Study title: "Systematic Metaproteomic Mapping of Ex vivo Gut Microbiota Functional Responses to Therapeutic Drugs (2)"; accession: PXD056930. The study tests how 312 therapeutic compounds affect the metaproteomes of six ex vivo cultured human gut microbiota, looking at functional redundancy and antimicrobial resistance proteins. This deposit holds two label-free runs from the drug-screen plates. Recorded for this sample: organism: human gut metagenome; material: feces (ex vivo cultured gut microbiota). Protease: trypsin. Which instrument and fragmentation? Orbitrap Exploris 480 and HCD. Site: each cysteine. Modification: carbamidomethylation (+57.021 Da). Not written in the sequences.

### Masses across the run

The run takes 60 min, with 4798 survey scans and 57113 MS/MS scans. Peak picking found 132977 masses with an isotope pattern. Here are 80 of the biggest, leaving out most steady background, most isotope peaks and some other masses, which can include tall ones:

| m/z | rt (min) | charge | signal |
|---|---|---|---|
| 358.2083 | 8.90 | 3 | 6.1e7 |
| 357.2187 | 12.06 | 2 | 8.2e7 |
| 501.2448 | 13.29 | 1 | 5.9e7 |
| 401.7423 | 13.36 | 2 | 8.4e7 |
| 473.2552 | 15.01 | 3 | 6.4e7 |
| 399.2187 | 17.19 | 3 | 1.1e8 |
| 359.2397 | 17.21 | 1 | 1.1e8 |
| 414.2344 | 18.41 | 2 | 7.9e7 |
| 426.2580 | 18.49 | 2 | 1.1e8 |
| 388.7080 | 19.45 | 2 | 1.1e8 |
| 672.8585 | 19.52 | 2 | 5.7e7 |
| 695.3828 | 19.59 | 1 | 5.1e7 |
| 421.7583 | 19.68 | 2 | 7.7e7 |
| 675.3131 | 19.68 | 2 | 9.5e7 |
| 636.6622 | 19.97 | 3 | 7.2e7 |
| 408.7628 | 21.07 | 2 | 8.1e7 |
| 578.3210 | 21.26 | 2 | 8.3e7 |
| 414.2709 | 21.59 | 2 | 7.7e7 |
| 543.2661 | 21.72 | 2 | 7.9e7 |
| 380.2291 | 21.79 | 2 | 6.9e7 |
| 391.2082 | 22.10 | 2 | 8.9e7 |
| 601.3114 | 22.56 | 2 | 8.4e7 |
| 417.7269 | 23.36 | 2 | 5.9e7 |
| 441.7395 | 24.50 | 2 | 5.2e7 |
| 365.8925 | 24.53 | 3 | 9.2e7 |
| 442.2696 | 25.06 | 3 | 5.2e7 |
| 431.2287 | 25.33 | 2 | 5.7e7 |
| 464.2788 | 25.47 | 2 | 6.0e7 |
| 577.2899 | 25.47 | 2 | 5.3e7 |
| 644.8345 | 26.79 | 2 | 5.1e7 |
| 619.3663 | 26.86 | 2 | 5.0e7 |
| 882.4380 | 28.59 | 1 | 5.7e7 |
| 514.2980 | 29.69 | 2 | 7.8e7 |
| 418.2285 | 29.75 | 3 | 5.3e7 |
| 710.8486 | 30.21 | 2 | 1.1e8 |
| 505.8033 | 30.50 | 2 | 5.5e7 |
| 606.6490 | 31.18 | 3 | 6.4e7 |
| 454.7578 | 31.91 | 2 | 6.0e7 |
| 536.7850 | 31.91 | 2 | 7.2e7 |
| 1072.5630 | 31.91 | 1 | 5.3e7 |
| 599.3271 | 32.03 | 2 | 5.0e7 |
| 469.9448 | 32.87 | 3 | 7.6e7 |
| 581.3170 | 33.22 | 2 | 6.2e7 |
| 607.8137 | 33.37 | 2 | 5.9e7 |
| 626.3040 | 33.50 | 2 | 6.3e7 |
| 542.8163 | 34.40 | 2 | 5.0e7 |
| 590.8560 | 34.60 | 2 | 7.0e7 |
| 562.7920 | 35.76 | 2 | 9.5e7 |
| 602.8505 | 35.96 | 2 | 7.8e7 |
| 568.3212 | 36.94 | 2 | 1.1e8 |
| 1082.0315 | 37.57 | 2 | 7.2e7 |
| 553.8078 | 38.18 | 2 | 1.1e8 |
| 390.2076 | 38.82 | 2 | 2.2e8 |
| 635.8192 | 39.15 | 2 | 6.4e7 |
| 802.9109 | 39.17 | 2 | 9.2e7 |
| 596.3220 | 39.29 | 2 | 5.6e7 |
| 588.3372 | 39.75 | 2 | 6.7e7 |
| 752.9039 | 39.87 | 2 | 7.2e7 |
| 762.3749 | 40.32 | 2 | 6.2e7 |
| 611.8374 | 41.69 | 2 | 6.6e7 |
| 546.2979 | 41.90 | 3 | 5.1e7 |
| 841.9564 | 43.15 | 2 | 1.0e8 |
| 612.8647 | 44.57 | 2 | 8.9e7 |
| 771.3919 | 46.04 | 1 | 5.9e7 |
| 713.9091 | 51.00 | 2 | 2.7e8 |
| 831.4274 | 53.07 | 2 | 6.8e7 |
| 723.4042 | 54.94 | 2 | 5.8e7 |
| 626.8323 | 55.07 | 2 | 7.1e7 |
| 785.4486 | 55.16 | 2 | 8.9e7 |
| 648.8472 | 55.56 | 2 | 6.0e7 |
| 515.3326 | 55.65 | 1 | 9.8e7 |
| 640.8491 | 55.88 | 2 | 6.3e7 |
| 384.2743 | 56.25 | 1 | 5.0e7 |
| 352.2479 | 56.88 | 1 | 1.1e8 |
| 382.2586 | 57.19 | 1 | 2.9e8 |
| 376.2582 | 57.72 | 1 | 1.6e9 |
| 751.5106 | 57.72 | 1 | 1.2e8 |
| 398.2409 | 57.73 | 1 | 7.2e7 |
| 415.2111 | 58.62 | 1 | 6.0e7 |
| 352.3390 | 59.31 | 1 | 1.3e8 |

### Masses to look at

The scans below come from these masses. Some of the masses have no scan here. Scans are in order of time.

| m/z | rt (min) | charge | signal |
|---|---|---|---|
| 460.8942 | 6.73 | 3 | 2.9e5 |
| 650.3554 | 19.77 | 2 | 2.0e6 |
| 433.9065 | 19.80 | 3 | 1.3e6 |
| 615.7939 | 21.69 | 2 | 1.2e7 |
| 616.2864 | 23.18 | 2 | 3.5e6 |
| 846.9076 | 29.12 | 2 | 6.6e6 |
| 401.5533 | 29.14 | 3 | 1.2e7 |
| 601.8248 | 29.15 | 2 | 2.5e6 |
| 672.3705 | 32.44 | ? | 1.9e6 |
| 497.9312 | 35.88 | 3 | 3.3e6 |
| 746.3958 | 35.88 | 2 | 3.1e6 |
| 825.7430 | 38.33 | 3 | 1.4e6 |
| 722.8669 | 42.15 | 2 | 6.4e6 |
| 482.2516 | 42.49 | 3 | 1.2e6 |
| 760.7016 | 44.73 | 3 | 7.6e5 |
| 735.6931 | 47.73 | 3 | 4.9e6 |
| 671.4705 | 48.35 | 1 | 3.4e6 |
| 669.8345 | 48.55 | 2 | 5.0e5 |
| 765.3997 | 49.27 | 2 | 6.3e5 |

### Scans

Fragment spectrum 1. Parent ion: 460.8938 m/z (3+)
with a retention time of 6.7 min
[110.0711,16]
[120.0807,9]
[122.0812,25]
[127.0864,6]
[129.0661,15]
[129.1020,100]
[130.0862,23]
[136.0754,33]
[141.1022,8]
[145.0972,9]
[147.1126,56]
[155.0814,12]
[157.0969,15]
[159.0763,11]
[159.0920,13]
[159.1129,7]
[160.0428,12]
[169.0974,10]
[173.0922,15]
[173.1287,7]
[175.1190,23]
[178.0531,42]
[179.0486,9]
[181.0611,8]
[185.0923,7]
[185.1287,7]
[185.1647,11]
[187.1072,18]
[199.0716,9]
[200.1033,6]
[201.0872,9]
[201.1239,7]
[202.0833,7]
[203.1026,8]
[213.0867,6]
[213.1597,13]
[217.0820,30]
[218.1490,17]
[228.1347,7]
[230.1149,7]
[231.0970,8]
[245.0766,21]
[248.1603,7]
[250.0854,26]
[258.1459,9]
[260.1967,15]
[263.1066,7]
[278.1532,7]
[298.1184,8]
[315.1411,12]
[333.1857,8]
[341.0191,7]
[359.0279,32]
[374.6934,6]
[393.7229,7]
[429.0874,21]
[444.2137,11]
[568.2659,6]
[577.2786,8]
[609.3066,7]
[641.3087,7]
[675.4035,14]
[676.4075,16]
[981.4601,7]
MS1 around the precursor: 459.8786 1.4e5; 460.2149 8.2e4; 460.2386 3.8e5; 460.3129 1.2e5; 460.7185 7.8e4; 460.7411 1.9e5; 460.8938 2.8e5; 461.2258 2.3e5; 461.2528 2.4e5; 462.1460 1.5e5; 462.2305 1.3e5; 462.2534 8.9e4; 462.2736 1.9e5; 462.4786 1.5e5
Labelled peaks: 147.1126 (y1 +K); 218.1490 (y2 +A); 981.4601 (y8); 577.2786 (y10^2 +AT); 641.3087 (y12^2 +GA); 157.0969 (b2 +VG); 228.1347 (b3 +A); 130.0862 (y1-17); 201.1239 (y2-17); 568.2659 (y10-18^2); 609.3066 (y12-64^2); 129.1020 (a2); 200.1033 (GAA internal)
Top hit: VGAATETEM[Oxidation]KEAK
Probability: 0.80
Also possible: VGASTETEMKEAK (prob. 0.15)
Another sequence also explains some of the peaks.

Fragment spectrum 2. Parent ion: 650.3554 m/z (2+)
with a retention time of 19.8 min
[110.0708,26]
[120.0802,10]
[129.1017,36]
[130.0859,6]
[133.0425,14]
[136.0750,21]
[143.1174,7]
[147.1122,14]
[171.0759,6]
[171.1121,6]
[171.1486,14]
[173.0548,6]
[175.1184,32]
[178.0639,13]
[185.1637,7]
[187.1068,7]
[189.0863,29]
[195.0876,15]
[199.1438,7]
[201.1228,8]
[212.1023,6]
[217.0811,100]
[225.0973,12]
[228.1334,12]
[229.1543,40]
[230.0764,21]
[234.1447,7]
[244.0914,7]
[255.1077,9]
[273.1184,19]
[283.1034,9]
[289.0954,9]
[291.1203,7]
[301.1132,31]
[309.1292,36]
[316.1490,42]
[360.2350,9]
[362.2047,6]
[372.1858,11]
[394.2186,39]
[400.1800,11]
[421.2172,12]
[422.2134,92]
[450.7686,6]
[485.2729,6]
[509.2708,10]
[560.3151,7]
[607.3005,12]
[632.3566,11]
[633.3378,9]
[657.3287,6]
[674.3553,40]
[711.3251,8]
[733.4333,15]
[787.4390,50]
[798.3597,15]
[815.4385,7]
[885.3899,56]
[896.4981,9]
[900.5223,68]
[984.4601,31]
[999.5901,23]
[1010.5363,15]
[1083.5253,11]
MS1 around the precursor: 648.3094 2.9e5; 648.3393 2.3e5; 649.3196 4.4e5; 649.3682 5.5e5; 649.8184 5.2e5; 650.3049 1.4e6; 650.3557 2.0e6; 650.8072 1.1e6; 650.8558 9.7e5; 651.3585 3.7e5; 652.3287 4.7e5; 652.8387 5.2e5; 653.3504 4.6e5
Labelled peaks: 175.1184 (y1 +R); 360.2350 (y3 +GK); 560.3151 (y5 +AE); 674.3553 (y6 +N); 787.4390 (y7 +I); 394.2186 (y7^2); 900.5223 (y8 +L); 450.7686 (y8^2); 999.5901 (y9 +V); 173.0548 (b2 +GD); 230.0764 (b3 +G); 301.1132 (b4 +A); 400.1800 (b5 +V); 657.3287 (y6-17); 283.1034 (b4-18); 273.1184 (a4); 372.1858 (a5); 228.1334 (GAV internal); 244.0914 (DGA internal)
Top hit: GDGAVLINAEGKR
Probability: 0.99
Also possible: none

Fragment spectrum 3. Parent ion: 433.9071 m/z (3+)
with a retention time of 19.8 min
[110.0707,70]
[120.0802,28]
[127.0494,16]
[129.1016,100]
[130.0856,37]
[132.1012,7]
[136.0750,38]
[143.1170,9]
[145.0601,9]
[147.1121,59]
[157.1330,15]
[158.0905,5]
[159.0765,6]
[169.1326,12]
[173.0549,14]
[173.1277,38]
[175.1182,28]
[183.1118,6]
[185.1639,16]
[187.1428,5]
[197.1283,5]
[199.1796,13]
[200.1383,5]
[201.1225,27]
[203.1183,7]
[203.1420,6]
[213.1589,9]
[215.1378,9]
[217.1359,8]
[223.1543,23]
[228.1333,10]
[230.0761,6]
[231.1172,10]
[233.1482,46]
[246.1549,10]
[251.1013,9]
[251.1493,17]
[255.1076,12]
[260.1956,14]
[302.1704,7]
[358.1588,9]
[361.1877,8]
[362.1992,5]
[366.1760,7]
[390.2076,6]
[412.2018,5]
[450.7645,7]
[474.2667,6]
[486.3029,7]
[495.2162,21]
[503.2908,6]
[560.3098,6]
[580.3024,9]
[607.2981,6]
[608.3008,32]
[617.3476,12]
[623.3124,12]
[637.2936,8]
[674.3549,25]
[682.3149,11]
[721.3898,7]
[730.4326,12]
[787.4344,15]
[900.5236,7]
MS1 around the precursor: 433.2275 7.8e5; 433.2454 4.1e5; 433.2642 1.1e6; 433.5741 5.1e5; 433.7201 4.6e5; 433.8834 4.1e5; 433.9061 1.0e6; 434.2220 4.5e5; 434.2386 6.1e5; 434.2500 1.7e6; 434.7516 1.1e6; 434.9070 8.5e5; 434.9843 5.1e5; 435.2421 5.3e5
Same neutral mass as scan 2, in a different charge state and at about the same time. The peaks in common include that scan's b2, b3, y1, y5, y6, y7, y8 and y8^2.
Labelled peaks: 175.1182 (y1 +R); 560.3098 (y5); 674.3549 (y6 +N); 787.4344 (y7 +I); 900.5236 (y8 +L); 450.7645 (y8^2); 173.0549 (b2 +GD); 230.0761 (b3 +G); 158.0905 (y1-17); 145.0601 (a2)
Top hit: GDGAVLINAEGKR
Probability: 0.90
Also possible: none

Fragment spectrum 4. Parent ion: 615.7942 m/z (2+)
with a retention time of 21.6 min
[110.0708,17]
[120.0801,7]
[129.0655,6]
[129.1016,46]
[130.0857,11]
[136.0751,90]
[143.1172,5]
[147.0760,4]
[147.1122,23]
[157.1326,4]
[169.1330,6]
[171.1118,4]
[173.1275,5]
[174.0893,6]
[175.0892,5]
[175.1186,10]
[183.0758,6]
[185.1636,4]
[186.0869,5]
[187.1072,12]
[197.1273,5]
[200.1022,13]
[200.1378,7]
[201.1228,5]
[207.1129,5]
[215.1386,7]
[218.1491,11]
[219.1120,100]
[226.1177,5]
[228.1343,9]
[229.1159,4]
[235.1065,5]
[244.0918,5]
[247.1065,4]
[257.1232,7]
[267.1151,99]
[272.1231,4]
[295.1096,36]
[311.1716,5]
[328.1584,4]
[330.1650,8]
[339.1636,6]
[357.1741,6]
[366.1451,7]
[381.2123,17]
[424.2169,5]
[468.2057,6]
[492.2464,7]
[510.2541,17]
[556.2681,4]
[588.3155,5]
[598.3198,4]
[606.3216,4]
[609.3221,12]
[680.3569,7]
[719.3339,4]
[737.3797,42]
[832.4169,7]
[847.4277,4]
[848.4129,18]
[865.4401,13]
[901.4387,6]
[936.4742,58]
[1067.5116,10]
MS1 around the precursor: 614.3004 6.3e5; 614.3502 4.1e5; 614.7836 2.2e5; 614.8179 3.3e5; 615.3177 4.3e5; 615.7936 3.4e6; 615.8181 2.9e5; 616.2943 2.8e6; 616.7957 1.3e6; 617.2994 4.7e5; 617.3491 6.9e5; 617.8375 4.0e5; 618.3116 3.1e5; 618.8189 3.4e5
Labelled peaks: 147.1122 (y1 +K); 218.1491 (y2 +A); 381.2123 (y3 +Y); 510.2541 (y4 +E); 609.3221 (y5 +V); 680.3569 (y6 +A); 737.3797 (y7 +G); 865.4401 (y8 +Q); 936.4742 (y9 +A); 1067.5116 (y10 +M); 295.1096 (b2 +YM); 366.1451 (b3 +A); 129.1016 (y1-18); 130.0857 (y1-17); 200.1378 (y2-18); 201.1228 (y2-17); 492.2464 (y4-18); 847.4277 (y8-18); 848.4129 (y8-17); 424.2169 (y8-18^2); 267.1151 (a2); 129.0655 (GA internal); 143.1172 (AV-28 internal); 171.1118 (AV internal); 186.0869 (QG internal); 200.1022 (AQ internal); 207.1129 (YA-28 internal); 228.1343 (GAV internal); 229.1159 (VE internal); 235.1065 (YA internal); 257.1232 (AQG internal); 328.1584 (AQGA internal); 357.1741 (GAVE internal); 136.0751 (imm(Y))
Top hit: YMAQGAVEYAK
Probability: 0.99
Also possible: none

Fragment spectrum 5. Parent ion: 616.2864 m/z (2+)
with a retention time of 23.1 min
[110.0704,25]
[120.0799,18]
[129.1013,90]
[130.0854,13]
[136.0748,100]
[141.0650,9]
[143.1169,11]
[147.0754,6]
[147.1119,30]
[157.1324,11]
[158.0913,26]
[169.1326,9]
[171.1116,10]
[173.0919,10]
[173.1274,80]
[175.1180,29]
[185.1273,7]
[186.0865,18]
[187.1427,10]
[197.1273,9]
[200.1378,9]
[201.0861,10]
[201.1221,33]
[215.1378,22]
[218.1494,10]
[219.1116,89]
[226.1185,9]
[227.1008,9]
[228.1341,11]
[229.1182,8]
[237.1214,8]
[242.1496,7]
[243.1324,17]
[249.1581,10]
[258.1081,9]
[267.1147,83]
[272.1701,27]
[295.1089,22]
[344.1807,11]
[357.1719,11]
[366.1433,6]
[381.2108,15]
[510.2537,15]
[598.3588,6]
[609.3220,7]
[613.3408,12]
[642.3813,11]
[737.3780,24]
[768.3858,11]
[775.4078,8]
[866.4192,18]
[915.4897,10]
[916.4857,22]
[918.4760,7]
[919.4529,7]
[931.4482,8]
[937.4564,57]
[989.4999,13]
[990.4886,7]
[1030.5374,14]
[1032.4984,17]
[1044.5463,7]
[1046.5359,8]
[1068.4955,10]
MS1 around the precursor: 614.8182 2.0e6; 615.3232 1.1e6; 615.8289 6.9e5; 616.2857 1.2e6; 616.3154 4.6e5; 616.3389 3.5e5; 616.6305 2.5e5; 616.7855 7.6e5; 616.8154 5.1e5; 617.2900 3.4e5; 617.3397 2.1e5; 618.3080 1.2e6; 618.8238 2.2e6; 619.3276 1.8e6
Against scan 4, the neutral mass is about 0.98 Da heavier. Recurring here: that scan's b2, b3, y1, y2, y3, y4, y5 and y7. Moved by the same mass: scan 4's y8 to 866.4192, y9 to 937.4564, y10 to 1068.4955.
Labelled peaks: 147.1119 (y1 +K); 218.1494 (y2 +A); 381.2108 (y3 +Y); 510.2537 (y4 +E); 609.3220 (y5 +V); 737.3780 (y7 +GA); 866.4192 (y8 +Q[Deamidated]); 937.4564 (y9 +A); 1068.4955 (y10 +M); 295.1089 (b2 +YM); 366.1433 (b3 +A); 129.1013 (y1-18); 130.0854 (y1-17); 200.1378 (y2-18); 201.1221 (y2-17); 919.4529 (y9-18); 267.1147 (a2); 228.1341 (GAV internal); 258.1081 (AQ[Deamidated]G internal); 357.1719 (Q[Deamidated]GAV internal); 136.0748 (imm(Y))
Top hit: YMAQ[Deamidated]GAVEYAK
Probability: 0.99
Also possible: none

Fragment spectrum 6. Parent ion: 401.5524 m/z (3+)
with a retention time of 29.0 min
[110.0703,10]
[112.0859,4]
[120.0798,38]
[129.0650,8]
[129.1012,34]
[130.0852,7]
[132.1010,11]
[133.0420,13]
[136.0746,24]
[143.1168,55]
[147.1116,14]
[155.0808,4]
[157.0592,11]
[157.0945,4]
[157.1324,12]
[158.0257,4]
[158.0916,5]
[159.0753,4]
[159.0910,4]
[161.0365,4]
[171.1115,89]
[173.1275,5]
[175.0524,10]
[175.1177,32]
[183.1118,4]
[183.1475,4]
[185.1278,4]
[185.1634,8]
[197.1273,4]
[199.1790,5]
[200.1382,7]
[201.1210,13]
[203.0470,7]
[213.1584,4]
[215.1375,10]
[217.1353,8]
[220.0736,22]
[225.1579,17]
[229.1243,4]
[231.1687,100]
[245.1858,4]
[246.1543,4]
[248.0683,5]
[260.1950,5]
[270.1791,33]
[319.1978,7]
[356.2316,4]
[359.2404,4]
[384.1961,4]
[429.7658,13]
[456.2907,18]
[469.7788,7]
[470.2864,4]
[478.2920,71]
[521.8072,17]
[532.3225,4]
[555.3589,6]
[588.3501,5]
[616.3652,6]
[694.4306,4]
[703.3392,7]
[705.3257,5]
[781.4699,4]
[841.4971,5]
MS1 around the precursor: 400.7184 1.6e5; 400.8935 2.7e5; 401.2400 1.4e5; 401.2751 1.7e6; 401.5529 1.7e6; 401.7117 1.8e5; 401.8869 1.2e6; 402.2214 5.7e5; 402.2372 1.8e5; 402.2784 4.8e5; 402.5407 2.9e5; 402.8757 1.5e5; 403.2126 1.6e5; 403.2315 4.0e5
Labelled peaks: 175.1177 (y1 +R); 246.1543 (y2 +A); 359.2404 (y3 +I); 456.2907 (y4 +P); 555.3589 (y5 +V); 356.2316 (y6^2 +R); 429.7658 (y7^2 +F); 478.2920 (y8^2 +P); 319.1978 (y8^3); 521.8072 (y9^2 +S); 248.0683 (b2 +CS); 158.0916 (y1-17); 694.4306 (y6-17); 841.4971 (y7-17); 469.7788 (y8-17^2); 133.0420 (a1); 220.0736 (a2); 112.0859 (imm(R-17)); 120.0798 (imm(F))
Top hit: CSPFRVPIAR
Probability: 0.99
Also possible: none

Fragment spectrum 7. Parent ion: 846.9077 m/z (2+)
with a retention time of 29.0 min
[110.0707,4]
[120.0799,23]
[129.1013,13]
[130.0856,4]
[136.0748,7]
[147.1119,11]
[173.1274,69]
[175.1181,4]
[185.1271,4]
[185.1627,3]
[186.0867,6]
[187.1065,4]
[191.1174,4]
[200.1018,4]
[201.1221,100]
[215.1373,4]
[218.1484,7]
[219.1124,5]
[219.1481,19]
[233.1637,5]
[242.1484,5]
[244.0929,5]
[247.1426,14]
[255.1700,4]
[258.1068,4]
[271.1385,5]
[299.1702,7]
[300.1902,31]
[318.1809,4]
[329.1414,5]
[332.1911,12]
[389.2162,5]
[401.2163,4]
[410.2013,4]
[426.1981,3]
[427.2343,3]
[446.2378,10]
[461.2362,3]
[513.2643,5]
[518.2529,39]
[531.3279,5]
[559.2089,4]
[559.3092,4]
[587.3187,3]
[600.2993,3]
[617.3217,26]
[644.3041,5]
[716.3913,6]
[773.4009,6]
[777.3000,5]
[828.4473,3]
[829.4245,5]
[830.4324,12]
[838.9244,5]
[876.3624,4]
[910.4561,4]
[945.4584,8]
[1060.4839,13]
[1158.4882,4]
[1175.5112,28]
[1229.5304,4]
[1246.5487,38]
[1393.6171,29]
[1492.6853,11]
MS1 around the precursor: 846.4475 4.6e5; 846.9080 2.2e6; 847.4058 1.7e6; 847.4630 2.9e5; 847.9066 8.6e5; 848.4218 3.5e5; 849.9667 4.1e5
Labelled peaks: 147.1119 (y1 +K); 218.1484 (y2 +A); 332.1911 (y3 +N); 461.2362 (y4 +E); 518.2529 (y5 +G); 617.3217 (y6 +V); 716.3913 (y7 +V); 830.4324 (y8 +N); 945.4584 (y9 +D); 1060.4839 (y10 +D); 1175.5112 (y11 +D); 1246.5487 (y12 +A); 1393.6171 (y13 +F); 1492.6853 (y14 +V); 201.1221 (b2 +TV); 300.1902 (b3 +V); 129.1013 (y1-18); 130.0856 (y1-17); 600.2993 (y6-17); 1158.4882 (y11-17); 1229.5304 (y12-17); 173.1274 (a2); 186.0867 (NA internal); 191.1174 (FA-28 internal); 219.1124 (FA internal); 219.1481 (VF-28 internal); 244.0929 (EN internal); 247.1426 (VF internal); 318.1809 (VFA internal); 329.1414 (DNV internal); 120.0799 (imm(F))
Top hit: TVVFADDDNVVGENAK
Probability: 0.99
Also possible: none

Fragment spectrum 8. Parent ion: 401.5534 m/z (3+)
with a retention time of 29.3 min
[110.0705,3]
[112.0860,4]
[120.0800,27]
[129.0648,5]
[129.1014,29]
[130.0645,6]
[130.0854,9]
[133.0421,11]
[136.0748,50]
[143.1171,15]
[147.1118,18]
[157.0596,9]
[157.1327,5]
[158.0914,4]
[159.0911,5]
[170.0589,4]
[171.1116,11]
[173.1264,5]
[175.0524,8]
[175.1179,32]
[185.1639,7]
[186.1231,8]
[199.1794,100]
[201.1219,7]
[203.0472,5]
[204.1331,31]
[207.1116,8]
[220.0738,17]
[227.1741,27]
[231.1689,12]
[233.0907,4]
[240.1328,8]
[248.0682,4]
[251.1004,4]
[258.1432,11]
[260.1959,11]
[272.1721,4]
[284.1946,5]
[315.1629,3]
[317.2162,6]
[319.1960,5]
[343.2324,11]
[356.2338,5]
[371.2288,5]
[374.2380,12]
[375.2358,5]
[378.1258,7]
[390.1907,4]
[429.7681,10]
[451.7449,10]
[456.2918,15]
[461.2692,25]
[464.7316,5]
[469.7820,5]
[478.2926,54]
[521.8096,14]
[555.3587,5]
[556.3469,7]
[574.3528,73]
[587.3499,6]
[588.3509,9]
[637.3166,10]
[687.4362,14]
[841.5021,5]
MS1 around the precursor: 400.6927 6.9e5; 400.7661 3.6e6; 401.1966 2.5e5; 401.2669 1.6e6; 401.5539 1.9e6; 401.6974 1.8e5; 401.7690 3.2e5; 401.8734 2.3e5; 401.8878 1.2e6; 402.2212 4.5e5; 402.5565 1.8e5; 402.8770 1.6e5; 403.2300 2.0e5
Same precursor as scan 6 and at about the same time. The peaks in common include scan 6's y1, y4, y5, y6^2, y7^2, y8^2, y8^3 and y9^2.
Labelled peaks: 175.1179 (y1 +R); 456.2918 (y4 +PIA); 555.3587 (y5 +V); 356.2338 (y6^2 +R); 429.7681 (y7^2 +F); 478.2926 (y8^2 +P); 319.1960 (y8^3); 521.8096 (y9^2 +S); 248.0682 (b2 +CS); 158.0914 (y1-17); 841.5021 (y7-17); 469.7820 (y8-17^2); 133.0421 (a1); 220.0738 (a2); 112.0860 (imm(R-17)); 120.0800 (imm(F))
Top hit: CSPFRVPIAR
Probability: 0.99
Also possible: none

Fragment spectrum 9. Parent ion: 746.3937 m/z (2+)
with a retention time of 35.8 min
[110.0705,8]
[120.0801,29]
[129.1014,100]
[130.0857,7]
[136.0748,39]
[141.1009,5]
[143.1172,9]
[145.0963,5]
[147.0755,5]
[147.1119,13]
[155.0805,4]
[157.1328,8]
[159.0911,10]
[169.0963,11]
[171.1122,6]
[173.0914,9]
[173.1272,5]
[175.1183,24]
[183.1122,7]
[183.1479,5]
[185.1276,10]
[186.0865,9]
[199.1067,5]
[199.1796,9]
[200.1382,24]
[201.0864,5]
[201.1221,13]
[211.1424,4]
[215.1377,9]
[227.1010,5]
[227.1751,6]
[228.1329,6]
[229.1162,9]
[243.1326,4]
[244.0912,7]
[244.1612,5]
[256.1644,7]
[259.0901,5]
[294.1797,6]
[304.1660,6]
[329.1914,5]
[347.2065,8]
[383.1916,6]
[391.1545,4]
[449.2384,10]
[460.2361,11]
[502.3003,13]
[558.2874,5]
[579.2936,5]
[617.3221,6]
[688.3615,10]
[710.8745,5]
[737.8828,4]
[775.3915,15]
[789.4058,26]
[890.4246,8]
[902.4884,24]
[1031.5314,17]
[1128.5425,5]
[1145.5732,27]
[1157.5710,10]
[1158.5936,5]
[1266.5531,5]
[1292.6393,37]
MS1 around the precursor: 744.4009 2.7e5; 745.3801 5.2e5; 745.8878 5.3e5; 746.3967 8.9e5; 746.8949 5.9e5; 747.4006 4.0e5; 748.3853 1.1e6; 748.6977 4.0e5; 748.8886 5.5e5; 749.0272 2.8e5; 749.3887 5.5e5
Labelled peaks: 175.1183 (y1 +R); 502.3003 (y4 +LVD); 617.3221 (y5 +D); 688.3615 (y6 +A); 789.4058 (y7 +T); 902.4884 (y8 +L); 1031.5314 (y9 +E); 1145.5732 (y10 +N); 1292.6393 (y11 +F); 710.8745 (y12^2 +K); 200.1382 (b2 +AK); 347.2065 (b3 +F); 1128.5425 (y10-17); 183.1122 (b2-17); 329.1914 (b3-18); 737.8828 (prec-17^2); 120.0801 (imm(F))
Top hit: AKFNELTADLVDR
Probability: 0.99
Also possible: none

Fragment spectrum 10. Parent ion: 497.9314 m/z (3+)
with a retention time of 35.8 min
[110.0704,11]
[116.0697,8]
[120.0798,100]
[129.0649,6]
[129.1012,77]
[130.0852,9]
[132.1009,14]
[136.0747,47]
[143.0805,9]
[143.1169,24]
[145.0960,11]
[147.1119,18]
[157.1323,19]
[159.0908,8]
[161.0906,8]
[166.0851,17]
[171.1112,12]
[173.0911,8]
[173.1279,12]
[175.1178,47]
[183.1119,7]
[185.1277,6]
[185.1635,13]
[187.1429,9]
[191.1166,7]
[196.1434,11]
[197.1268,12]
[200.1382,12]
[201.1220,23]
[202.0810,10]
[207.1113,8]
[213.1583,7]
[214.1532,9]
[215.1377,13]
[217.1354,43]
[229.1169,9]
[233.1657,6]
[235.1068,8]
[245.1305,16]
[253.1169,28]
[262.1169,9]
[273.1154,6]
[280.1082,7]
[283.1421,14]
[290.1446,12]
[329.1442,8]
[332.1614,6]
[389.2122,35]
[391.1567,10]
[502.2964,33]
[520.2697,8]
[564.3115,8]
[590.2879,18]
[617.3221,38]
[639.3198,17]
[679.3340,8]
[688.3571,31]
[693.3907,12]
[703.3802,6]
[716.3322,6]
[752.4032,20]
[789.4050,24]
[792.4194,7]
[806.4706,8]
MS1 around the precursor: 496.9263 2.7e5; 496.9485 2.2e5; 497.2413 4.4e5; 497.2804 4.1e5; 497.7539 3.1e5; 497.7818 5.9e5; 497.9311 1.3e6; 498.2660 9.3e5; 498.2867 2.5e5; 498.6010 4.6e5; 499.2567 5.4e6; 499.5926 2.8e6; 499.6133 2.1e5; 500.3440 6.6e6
The same neutral mass as scan 9, at another charge and at about the same time. Shared peaks include that scan's b2, y1, y4, y5, y6 and y7.
Labelled peaks: 175.1178 (y1 +R); 290.1446 (y2 +D); 389.2122 (y3 +V); 502.2964 (y4 +L); 617.3221 (y5 +D); 688.3571 (y6 +A); 789.4050 (y7 +T); 200.1382 (b2 +AK); 590.2879 (b5 +FNE); 703.3802 (b6 +L); 273.1154 (y2-17); 183.1119 (b2-17); 391.1567 (FNE internal); 120.0798 (imm(F))
Top hit: AKFNELTADLVDR
Probability: 0.99
Also possible: none

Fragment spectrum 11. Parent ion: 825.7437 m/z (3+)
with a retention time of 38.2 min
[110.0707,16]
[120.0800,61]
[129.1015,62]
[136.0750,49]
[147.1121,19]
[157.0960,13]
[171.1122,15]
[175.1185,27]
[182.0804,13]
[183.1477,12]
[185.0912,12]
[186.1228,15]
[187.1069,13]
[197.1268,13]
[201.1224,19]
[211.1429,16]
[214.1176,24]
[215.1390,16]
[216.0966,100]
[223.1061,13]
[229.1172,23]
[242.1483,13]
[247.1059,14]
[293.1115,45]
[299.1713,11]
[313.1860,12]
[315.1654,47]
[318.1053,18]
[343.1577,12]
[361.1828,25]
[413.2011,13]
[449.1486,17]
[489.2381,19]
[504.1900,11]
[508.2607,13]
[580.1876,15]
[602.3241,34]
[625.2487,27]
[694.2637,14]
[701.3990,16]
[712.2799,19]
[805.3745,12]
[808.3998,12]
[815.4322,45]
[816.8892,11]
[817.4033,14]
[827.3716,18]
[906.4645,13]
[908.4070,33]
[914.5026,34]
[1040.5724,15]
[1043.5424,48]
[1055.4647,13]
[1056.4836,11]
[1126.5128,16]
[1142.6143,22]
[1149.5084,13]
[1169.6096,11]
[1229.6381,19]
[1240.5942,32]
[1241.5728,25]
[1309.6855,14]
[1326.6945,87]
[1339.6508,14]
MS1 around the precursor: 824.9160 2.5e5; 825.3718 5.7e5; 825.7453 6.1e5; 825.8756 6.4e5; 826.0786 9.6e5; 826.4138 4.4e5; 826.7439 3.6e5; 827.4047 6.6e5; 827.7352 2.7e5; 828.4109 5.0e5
Labelled peaks: 175.1185 (y1 +R); 361.1828 (y3 +GE); 489.2381 (y4 +Q); 602.3241 (y5 +L); 701.3990 (y6 +V); 815.4322 (y7 +N); 914.5026 (y8 +V); 1043.5424 (y9 +E); 1142.6143 (y10 +V); 1229.6381 (y11 +S); 1326.6945 (y12 +P); 216.0966 (b2 +SQ); 315.1654 (b3 +V); 1149.5084 (b11); 157.0960 (PS-28 internal); 185.0912 (PS internal); 186.1228 (VN-28 internal); 187.1069 (SV internal); 201.1224 (VE-28 internal); 214.1176 (VN internal); 229.1172 (VE internal); 242.1483 (LQ internal); 299.1713 (LQG internal); 313.1860 (VNV internal); 343.1577 (EVN internal); 413.2011 (PSVE internal); 120.0800 (imm(F))
Top hit: SQVFSTAADNQPSVEVNVLQGER
Probability: 0.99
Also possible: none

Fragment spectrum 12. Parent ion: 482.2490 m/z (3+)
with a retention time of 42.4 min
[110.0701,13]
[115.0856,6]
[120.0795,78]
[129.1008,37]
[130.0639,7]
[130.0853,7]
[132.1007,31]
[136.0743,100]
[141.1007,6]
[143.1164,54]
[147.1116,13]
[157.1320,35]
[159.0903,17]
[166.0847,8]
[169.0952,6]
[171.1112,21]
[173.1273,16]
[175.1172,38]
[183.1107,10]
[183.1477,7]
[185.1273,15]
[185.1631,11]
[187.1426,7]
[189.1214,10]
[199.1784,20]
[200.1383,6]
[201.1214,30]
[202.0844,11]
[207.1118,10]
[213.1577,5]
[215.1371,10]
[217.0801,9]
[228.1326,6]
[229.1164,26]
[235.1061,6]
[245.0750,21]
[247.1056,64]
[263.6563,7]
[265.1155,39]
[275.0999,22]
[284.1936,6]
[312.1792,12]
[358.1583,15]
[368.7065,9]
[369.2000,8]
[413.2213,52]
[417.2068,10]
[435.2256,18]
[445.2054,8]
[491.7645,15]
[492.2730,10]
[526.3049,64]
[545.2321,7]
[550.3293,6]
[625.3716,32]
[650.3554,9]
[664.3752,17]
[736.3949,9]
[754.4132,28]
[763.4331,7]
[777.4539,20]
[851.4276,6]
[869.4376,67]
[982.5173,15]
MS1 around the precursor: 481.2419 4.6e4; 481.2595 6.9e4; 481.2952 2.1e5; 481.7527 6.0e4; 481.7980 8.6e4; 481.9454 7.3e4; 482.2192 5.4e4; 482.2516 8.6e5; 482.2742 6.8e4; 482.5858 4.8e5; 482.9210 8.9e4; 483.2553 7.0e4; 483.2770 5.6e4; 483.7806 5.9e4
Labelled peaks: 175.1172 (y1 +R); 413.2213 (y3 +TH); 207.1118 (y3^2); 526.3049 (y4 +I); 263.6563 (y4^2); 625.3716 (y5 +V); 754.4132 (y6 +E); 869.4376 (y7 +D); 435.2256 (y7^2); 982.5173 (y8 +I); 491.7645 (y8^2); 368.7065 (y6-18^2); 369.2000 (y6-17^2); 851.4276 (y7-18); 275.0999 (b2-18); 445.2054 (b4-18); 265.1155 (a2); 143.1164 (GL-28 internal); 171.1112 (GL internal); 185.1631 (VI-28 internal); 187.1426 (IT-28 internal); 201.1214 (ID-28 internal); 213.1577 (VI internal); 215.1371 (IT internal); 217.0801 (DE-28 internal); 229.1164 (ID internal); 245.0750 (DE internal); 284.1936 (GLI internal); 358.1583 (IDE internal); 110.0701 (imm(H)); 136.0743 (imm(Y))
Top hit: EYGLIDEVITHR
Probability: 0.90
Also possible: none

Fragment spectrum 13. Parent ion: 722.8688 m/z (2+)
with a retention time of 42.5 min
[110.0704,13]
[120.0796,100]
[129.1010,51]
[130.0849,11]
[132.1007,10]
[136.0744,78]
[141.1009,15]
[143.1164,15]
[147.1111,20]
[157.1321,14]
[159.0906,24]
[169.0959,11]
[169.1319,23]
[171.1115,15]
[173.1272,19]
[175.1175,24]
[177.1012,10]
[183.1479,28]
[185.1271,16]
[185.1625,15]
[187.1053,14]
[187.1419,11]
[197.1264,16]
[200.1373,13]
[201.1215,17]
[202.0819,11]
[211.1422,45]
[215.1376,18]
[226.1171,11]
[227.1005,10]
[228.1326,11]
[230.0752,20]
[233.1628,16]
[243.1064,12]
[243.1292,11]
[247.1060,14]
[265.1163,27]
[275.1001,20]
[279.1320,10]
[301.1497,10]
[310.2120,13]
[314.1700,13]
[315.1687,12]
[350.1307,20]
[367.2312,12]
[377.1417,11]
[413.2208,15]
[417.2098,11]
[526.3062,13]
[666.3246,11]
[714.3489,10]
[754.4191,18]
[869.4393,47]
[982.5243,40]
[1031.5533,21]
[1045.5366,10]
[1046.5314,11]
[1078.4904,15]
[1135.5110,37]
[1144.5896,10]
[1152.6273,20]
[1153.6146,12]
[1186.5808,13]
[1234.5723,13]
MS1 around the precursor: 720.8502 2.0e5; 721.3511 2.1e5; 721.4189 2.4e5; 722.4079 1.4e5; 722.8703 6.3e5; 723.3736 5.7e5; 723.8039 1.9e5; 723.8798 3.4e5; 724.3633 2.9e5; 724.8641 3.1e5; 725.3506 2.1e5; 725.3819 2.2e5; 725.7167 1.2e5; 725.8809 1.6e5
Same neutral mass as scan 12, at another charge and at about the same time. Recurring here: that scan's y1, y3, y4, y6, y7 and y8.
Labelled peaks: 175.1175 (y1 +R); 413.2208 (y3 +TH); 526.3062 (y4 +I); 754.4191 (y6 +EV); 869.4393 (y7 +D); 982.5243 (y8 +I); 1152.6273 (y10 +GL); 350.1307 (b3 +EYG); 275.1001 (b2-18); 265.1163 (a2); 714.3489 (prec-17^2); 110.0704 (imm(H)); 136.0744 (imm(Y))
Top hit: EYGLIDEVITHR
Probability: 0.90
Also possible: none

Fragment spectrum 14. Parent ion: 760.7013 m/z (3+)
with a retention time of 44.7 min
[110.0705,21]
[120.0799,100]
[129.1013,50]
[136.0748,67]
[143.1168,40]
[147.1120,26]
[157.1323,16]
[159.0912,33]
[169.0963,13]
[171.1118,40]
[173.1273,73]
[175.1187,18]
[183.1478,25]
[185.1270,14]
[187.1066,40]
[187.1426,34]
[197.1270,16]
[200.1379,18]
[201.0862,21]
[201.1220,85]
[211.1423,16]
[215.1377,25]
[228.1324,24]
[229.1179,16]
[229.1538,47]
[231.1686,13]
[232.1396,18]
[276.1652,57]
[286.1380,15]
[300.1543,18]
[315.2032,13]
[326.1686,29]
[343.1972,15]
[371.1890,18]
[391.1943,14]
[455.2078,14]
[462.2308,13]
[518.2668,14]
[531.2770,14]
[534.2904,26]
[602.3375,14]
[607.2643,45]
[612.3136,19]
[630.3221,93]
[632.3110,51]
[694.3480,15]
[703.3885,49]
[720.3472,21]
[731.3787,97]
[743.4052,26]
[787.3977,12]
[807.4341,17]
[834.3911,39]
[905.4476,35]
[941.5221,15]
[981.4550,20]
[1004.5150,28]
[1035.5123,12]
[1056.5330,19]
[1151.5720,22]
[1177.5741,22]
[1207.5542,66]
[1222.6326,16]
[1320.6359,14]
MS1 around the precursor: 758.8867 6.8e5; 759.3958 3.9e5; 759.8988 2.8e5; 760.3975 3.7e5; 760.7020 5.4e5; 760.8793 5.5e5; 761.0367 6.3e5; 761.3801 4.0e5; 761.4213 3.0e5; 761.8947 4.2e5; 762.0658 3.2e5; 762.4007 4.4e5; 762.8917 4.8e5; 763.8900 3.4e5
Labelled peaks: 175.1187 (y1 +R); 276.1652 (y2 +T); 391.1943 (y3 +D); 607.2643 (y5 +TD); 720.3472 (y6 +I); 834.3911 (y7 +N); 981.4550 (y8 +F); 518.2668 (b4); 632.3110 (b5 +N); 731.3787 (b6 +V); 941.5221 (b8 +PL); 1056.5330 (b9 +D); 120.0799 (b2-17^2); 703.3885 (a6); 326.1686 (PLD internal); 455.2078 (PLDE internal)
Top hit: RVDFNVPLDENFNITDDTR
Probability: 0.99
Also possible: none

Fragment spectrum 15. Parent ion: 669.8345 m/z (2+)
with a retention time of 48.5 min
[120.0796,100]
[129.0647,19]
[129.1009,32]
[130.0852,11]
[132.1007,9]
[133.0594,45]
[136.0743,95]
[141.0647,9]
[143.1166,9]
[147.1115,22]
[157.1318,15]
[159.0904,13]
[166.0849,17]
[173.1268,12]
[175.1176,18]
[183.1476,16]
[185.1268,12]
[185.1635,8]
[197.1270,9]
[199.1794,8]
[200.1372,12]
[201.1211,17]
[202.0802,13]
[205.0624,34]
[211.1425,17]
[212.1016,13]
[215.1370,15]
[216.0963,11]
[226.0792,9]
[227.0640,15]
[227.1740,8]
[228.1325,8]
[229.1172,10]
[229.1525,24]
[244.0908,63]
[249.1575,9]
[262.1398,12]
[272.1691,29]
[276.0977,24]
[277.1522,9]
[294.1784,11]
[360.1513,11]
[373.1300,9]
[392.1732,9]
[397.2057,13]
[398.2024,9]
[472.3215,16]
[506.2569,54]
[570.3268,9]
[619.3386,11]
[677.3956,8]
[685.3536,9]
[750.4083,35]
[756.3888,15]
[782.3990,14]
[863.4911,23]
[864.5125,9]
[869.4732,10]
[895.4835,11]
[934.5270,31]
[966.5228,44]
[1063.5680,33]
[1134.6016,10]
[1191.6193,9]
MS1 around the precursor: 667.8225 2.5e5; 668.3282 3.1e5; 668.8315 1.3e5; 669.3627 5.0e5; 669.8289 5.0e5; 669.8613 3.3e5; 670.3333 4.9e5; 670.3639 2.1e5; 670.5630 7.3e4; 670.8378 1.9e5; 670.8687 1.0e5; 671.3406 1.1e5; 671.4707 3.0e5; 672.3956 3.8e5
Labelled peaks: 175.1176 (y1 +R); 472.3215 (y4 +LLA); 750.4083 (y6 +YD); 863.4911 (y7 +I); 934.5270 (y8 +A); 1063.5680 (y9 +E); 1134.6016 (y10 +A); 1191.6193 (y11 +G); 205.0624 (b2 +M[Oxidation]G); 276.0977 (b3 +A); 141.0647 (b2-64); 212.1016 (b3-64); 136.0743 (imm(Y))
Top hit: M[Oxidation]GAEAIYDLLAR
Probability: 0.90
Also possible: none

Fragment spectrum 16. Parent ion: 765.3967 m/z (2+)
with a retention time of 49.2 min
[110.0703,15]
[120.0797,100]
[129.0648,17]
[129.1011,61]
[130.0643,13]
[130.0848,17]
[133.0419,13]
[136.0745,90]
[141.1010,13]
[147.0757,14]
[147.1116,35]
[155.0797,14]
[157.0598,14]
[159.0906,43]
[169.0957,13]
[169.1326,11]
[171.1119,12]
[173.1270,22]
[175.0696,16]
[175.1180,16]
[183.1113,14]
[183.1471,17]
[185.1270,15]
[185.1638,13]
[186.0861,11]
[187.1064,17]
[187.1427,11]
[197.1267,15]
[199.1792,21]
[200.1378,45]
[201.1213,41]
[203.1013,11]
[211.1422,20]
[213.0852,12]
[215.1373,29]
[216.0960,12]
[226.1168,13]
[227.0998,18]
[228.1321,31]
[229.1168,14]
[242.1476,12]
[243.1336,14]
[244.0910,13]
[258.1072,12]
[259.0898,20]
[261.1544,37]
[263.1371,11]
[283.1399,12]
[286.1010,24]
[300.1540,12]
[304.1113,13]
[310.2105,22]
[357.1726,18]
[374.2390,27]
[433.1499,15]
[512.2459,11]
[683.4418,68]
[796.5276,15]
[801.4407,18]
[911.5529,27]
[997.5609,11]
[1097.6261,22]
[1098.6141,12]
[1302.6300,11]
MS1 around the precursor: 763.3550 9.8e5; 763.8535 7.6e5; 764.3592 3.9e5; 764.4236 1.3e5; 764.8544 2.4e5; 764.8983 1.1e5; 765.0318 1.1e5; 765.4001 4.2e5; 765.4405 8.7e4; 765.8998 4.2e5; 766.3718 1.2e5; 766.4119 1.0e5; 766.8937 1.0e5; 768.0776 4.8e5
Labelled peaks: 147.1116 (y1 +K); 261.1544 (y3 +GG); 374.2390 (y4 +I); 683.4418 (y7 +PLV); 796.5276 (y8 +I); 911.5529 (y9 +D); 1097.6261 (y10 +W); 175.0696 (b2 +SS); 304.1113 (b3 +E); 433.1499 (b4 +E); 129.1011 (y1-18); 130.0848 (y1-17); 187.1064 (y2-17); 157.0598 (b2-18); 286.1010 (b3-18); 147.0757 (a2); 228.1321 (IGG internal); 310.2105 (PLV internal); 512.2459 (WDIP internal); 159.0906 (imm(W))
Top hit: SSEEWDIPLVIGGK
Probability: 0.99
Also possible: none

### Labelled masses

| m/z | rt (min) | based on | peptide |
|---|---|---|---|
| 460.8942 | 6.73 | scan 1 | VGAATETEM[Oxidation]KEAK (uncertain) |
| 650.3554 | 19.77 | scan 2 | GDGAVLINAEGKR |
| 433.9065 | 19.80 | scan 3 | GDGAVLINAEGKR |
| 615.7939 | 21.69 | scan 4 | YMAQGAVEYAK |
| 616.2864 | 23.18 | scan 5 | YMAQ[Deamidated]GAVEYAK |
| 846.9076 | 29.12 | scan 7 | TVVFADDDNVVGENAK |
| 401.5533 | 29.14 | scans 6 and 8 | CSPFRVPIAR |
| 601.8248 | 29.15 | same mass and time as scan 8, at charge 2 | CSPFRVPIAR |
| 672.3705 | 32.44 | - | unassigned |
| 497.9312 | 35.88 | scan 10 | AKFNELTADLVDR |
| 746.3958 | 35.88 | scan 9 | AKFNELTADLVDR |
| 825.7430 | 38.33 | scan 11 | SQVFSTAADNQPSVEVNVLQGER |
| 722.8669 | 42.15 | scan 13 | EYGLIDEVITHR |
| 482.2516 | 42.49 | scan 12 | EYGLIDEVITHR |
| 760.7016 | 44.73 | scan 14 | RVDFNVPLDENFNITDDTR |
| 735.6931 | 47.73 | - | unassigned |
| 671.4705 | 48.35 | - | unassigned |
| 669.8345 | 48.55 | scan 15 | M[Oxidation]GAEAIYDLLAR |
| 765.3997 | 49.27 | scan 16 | SSEEWDIPLVIGGK |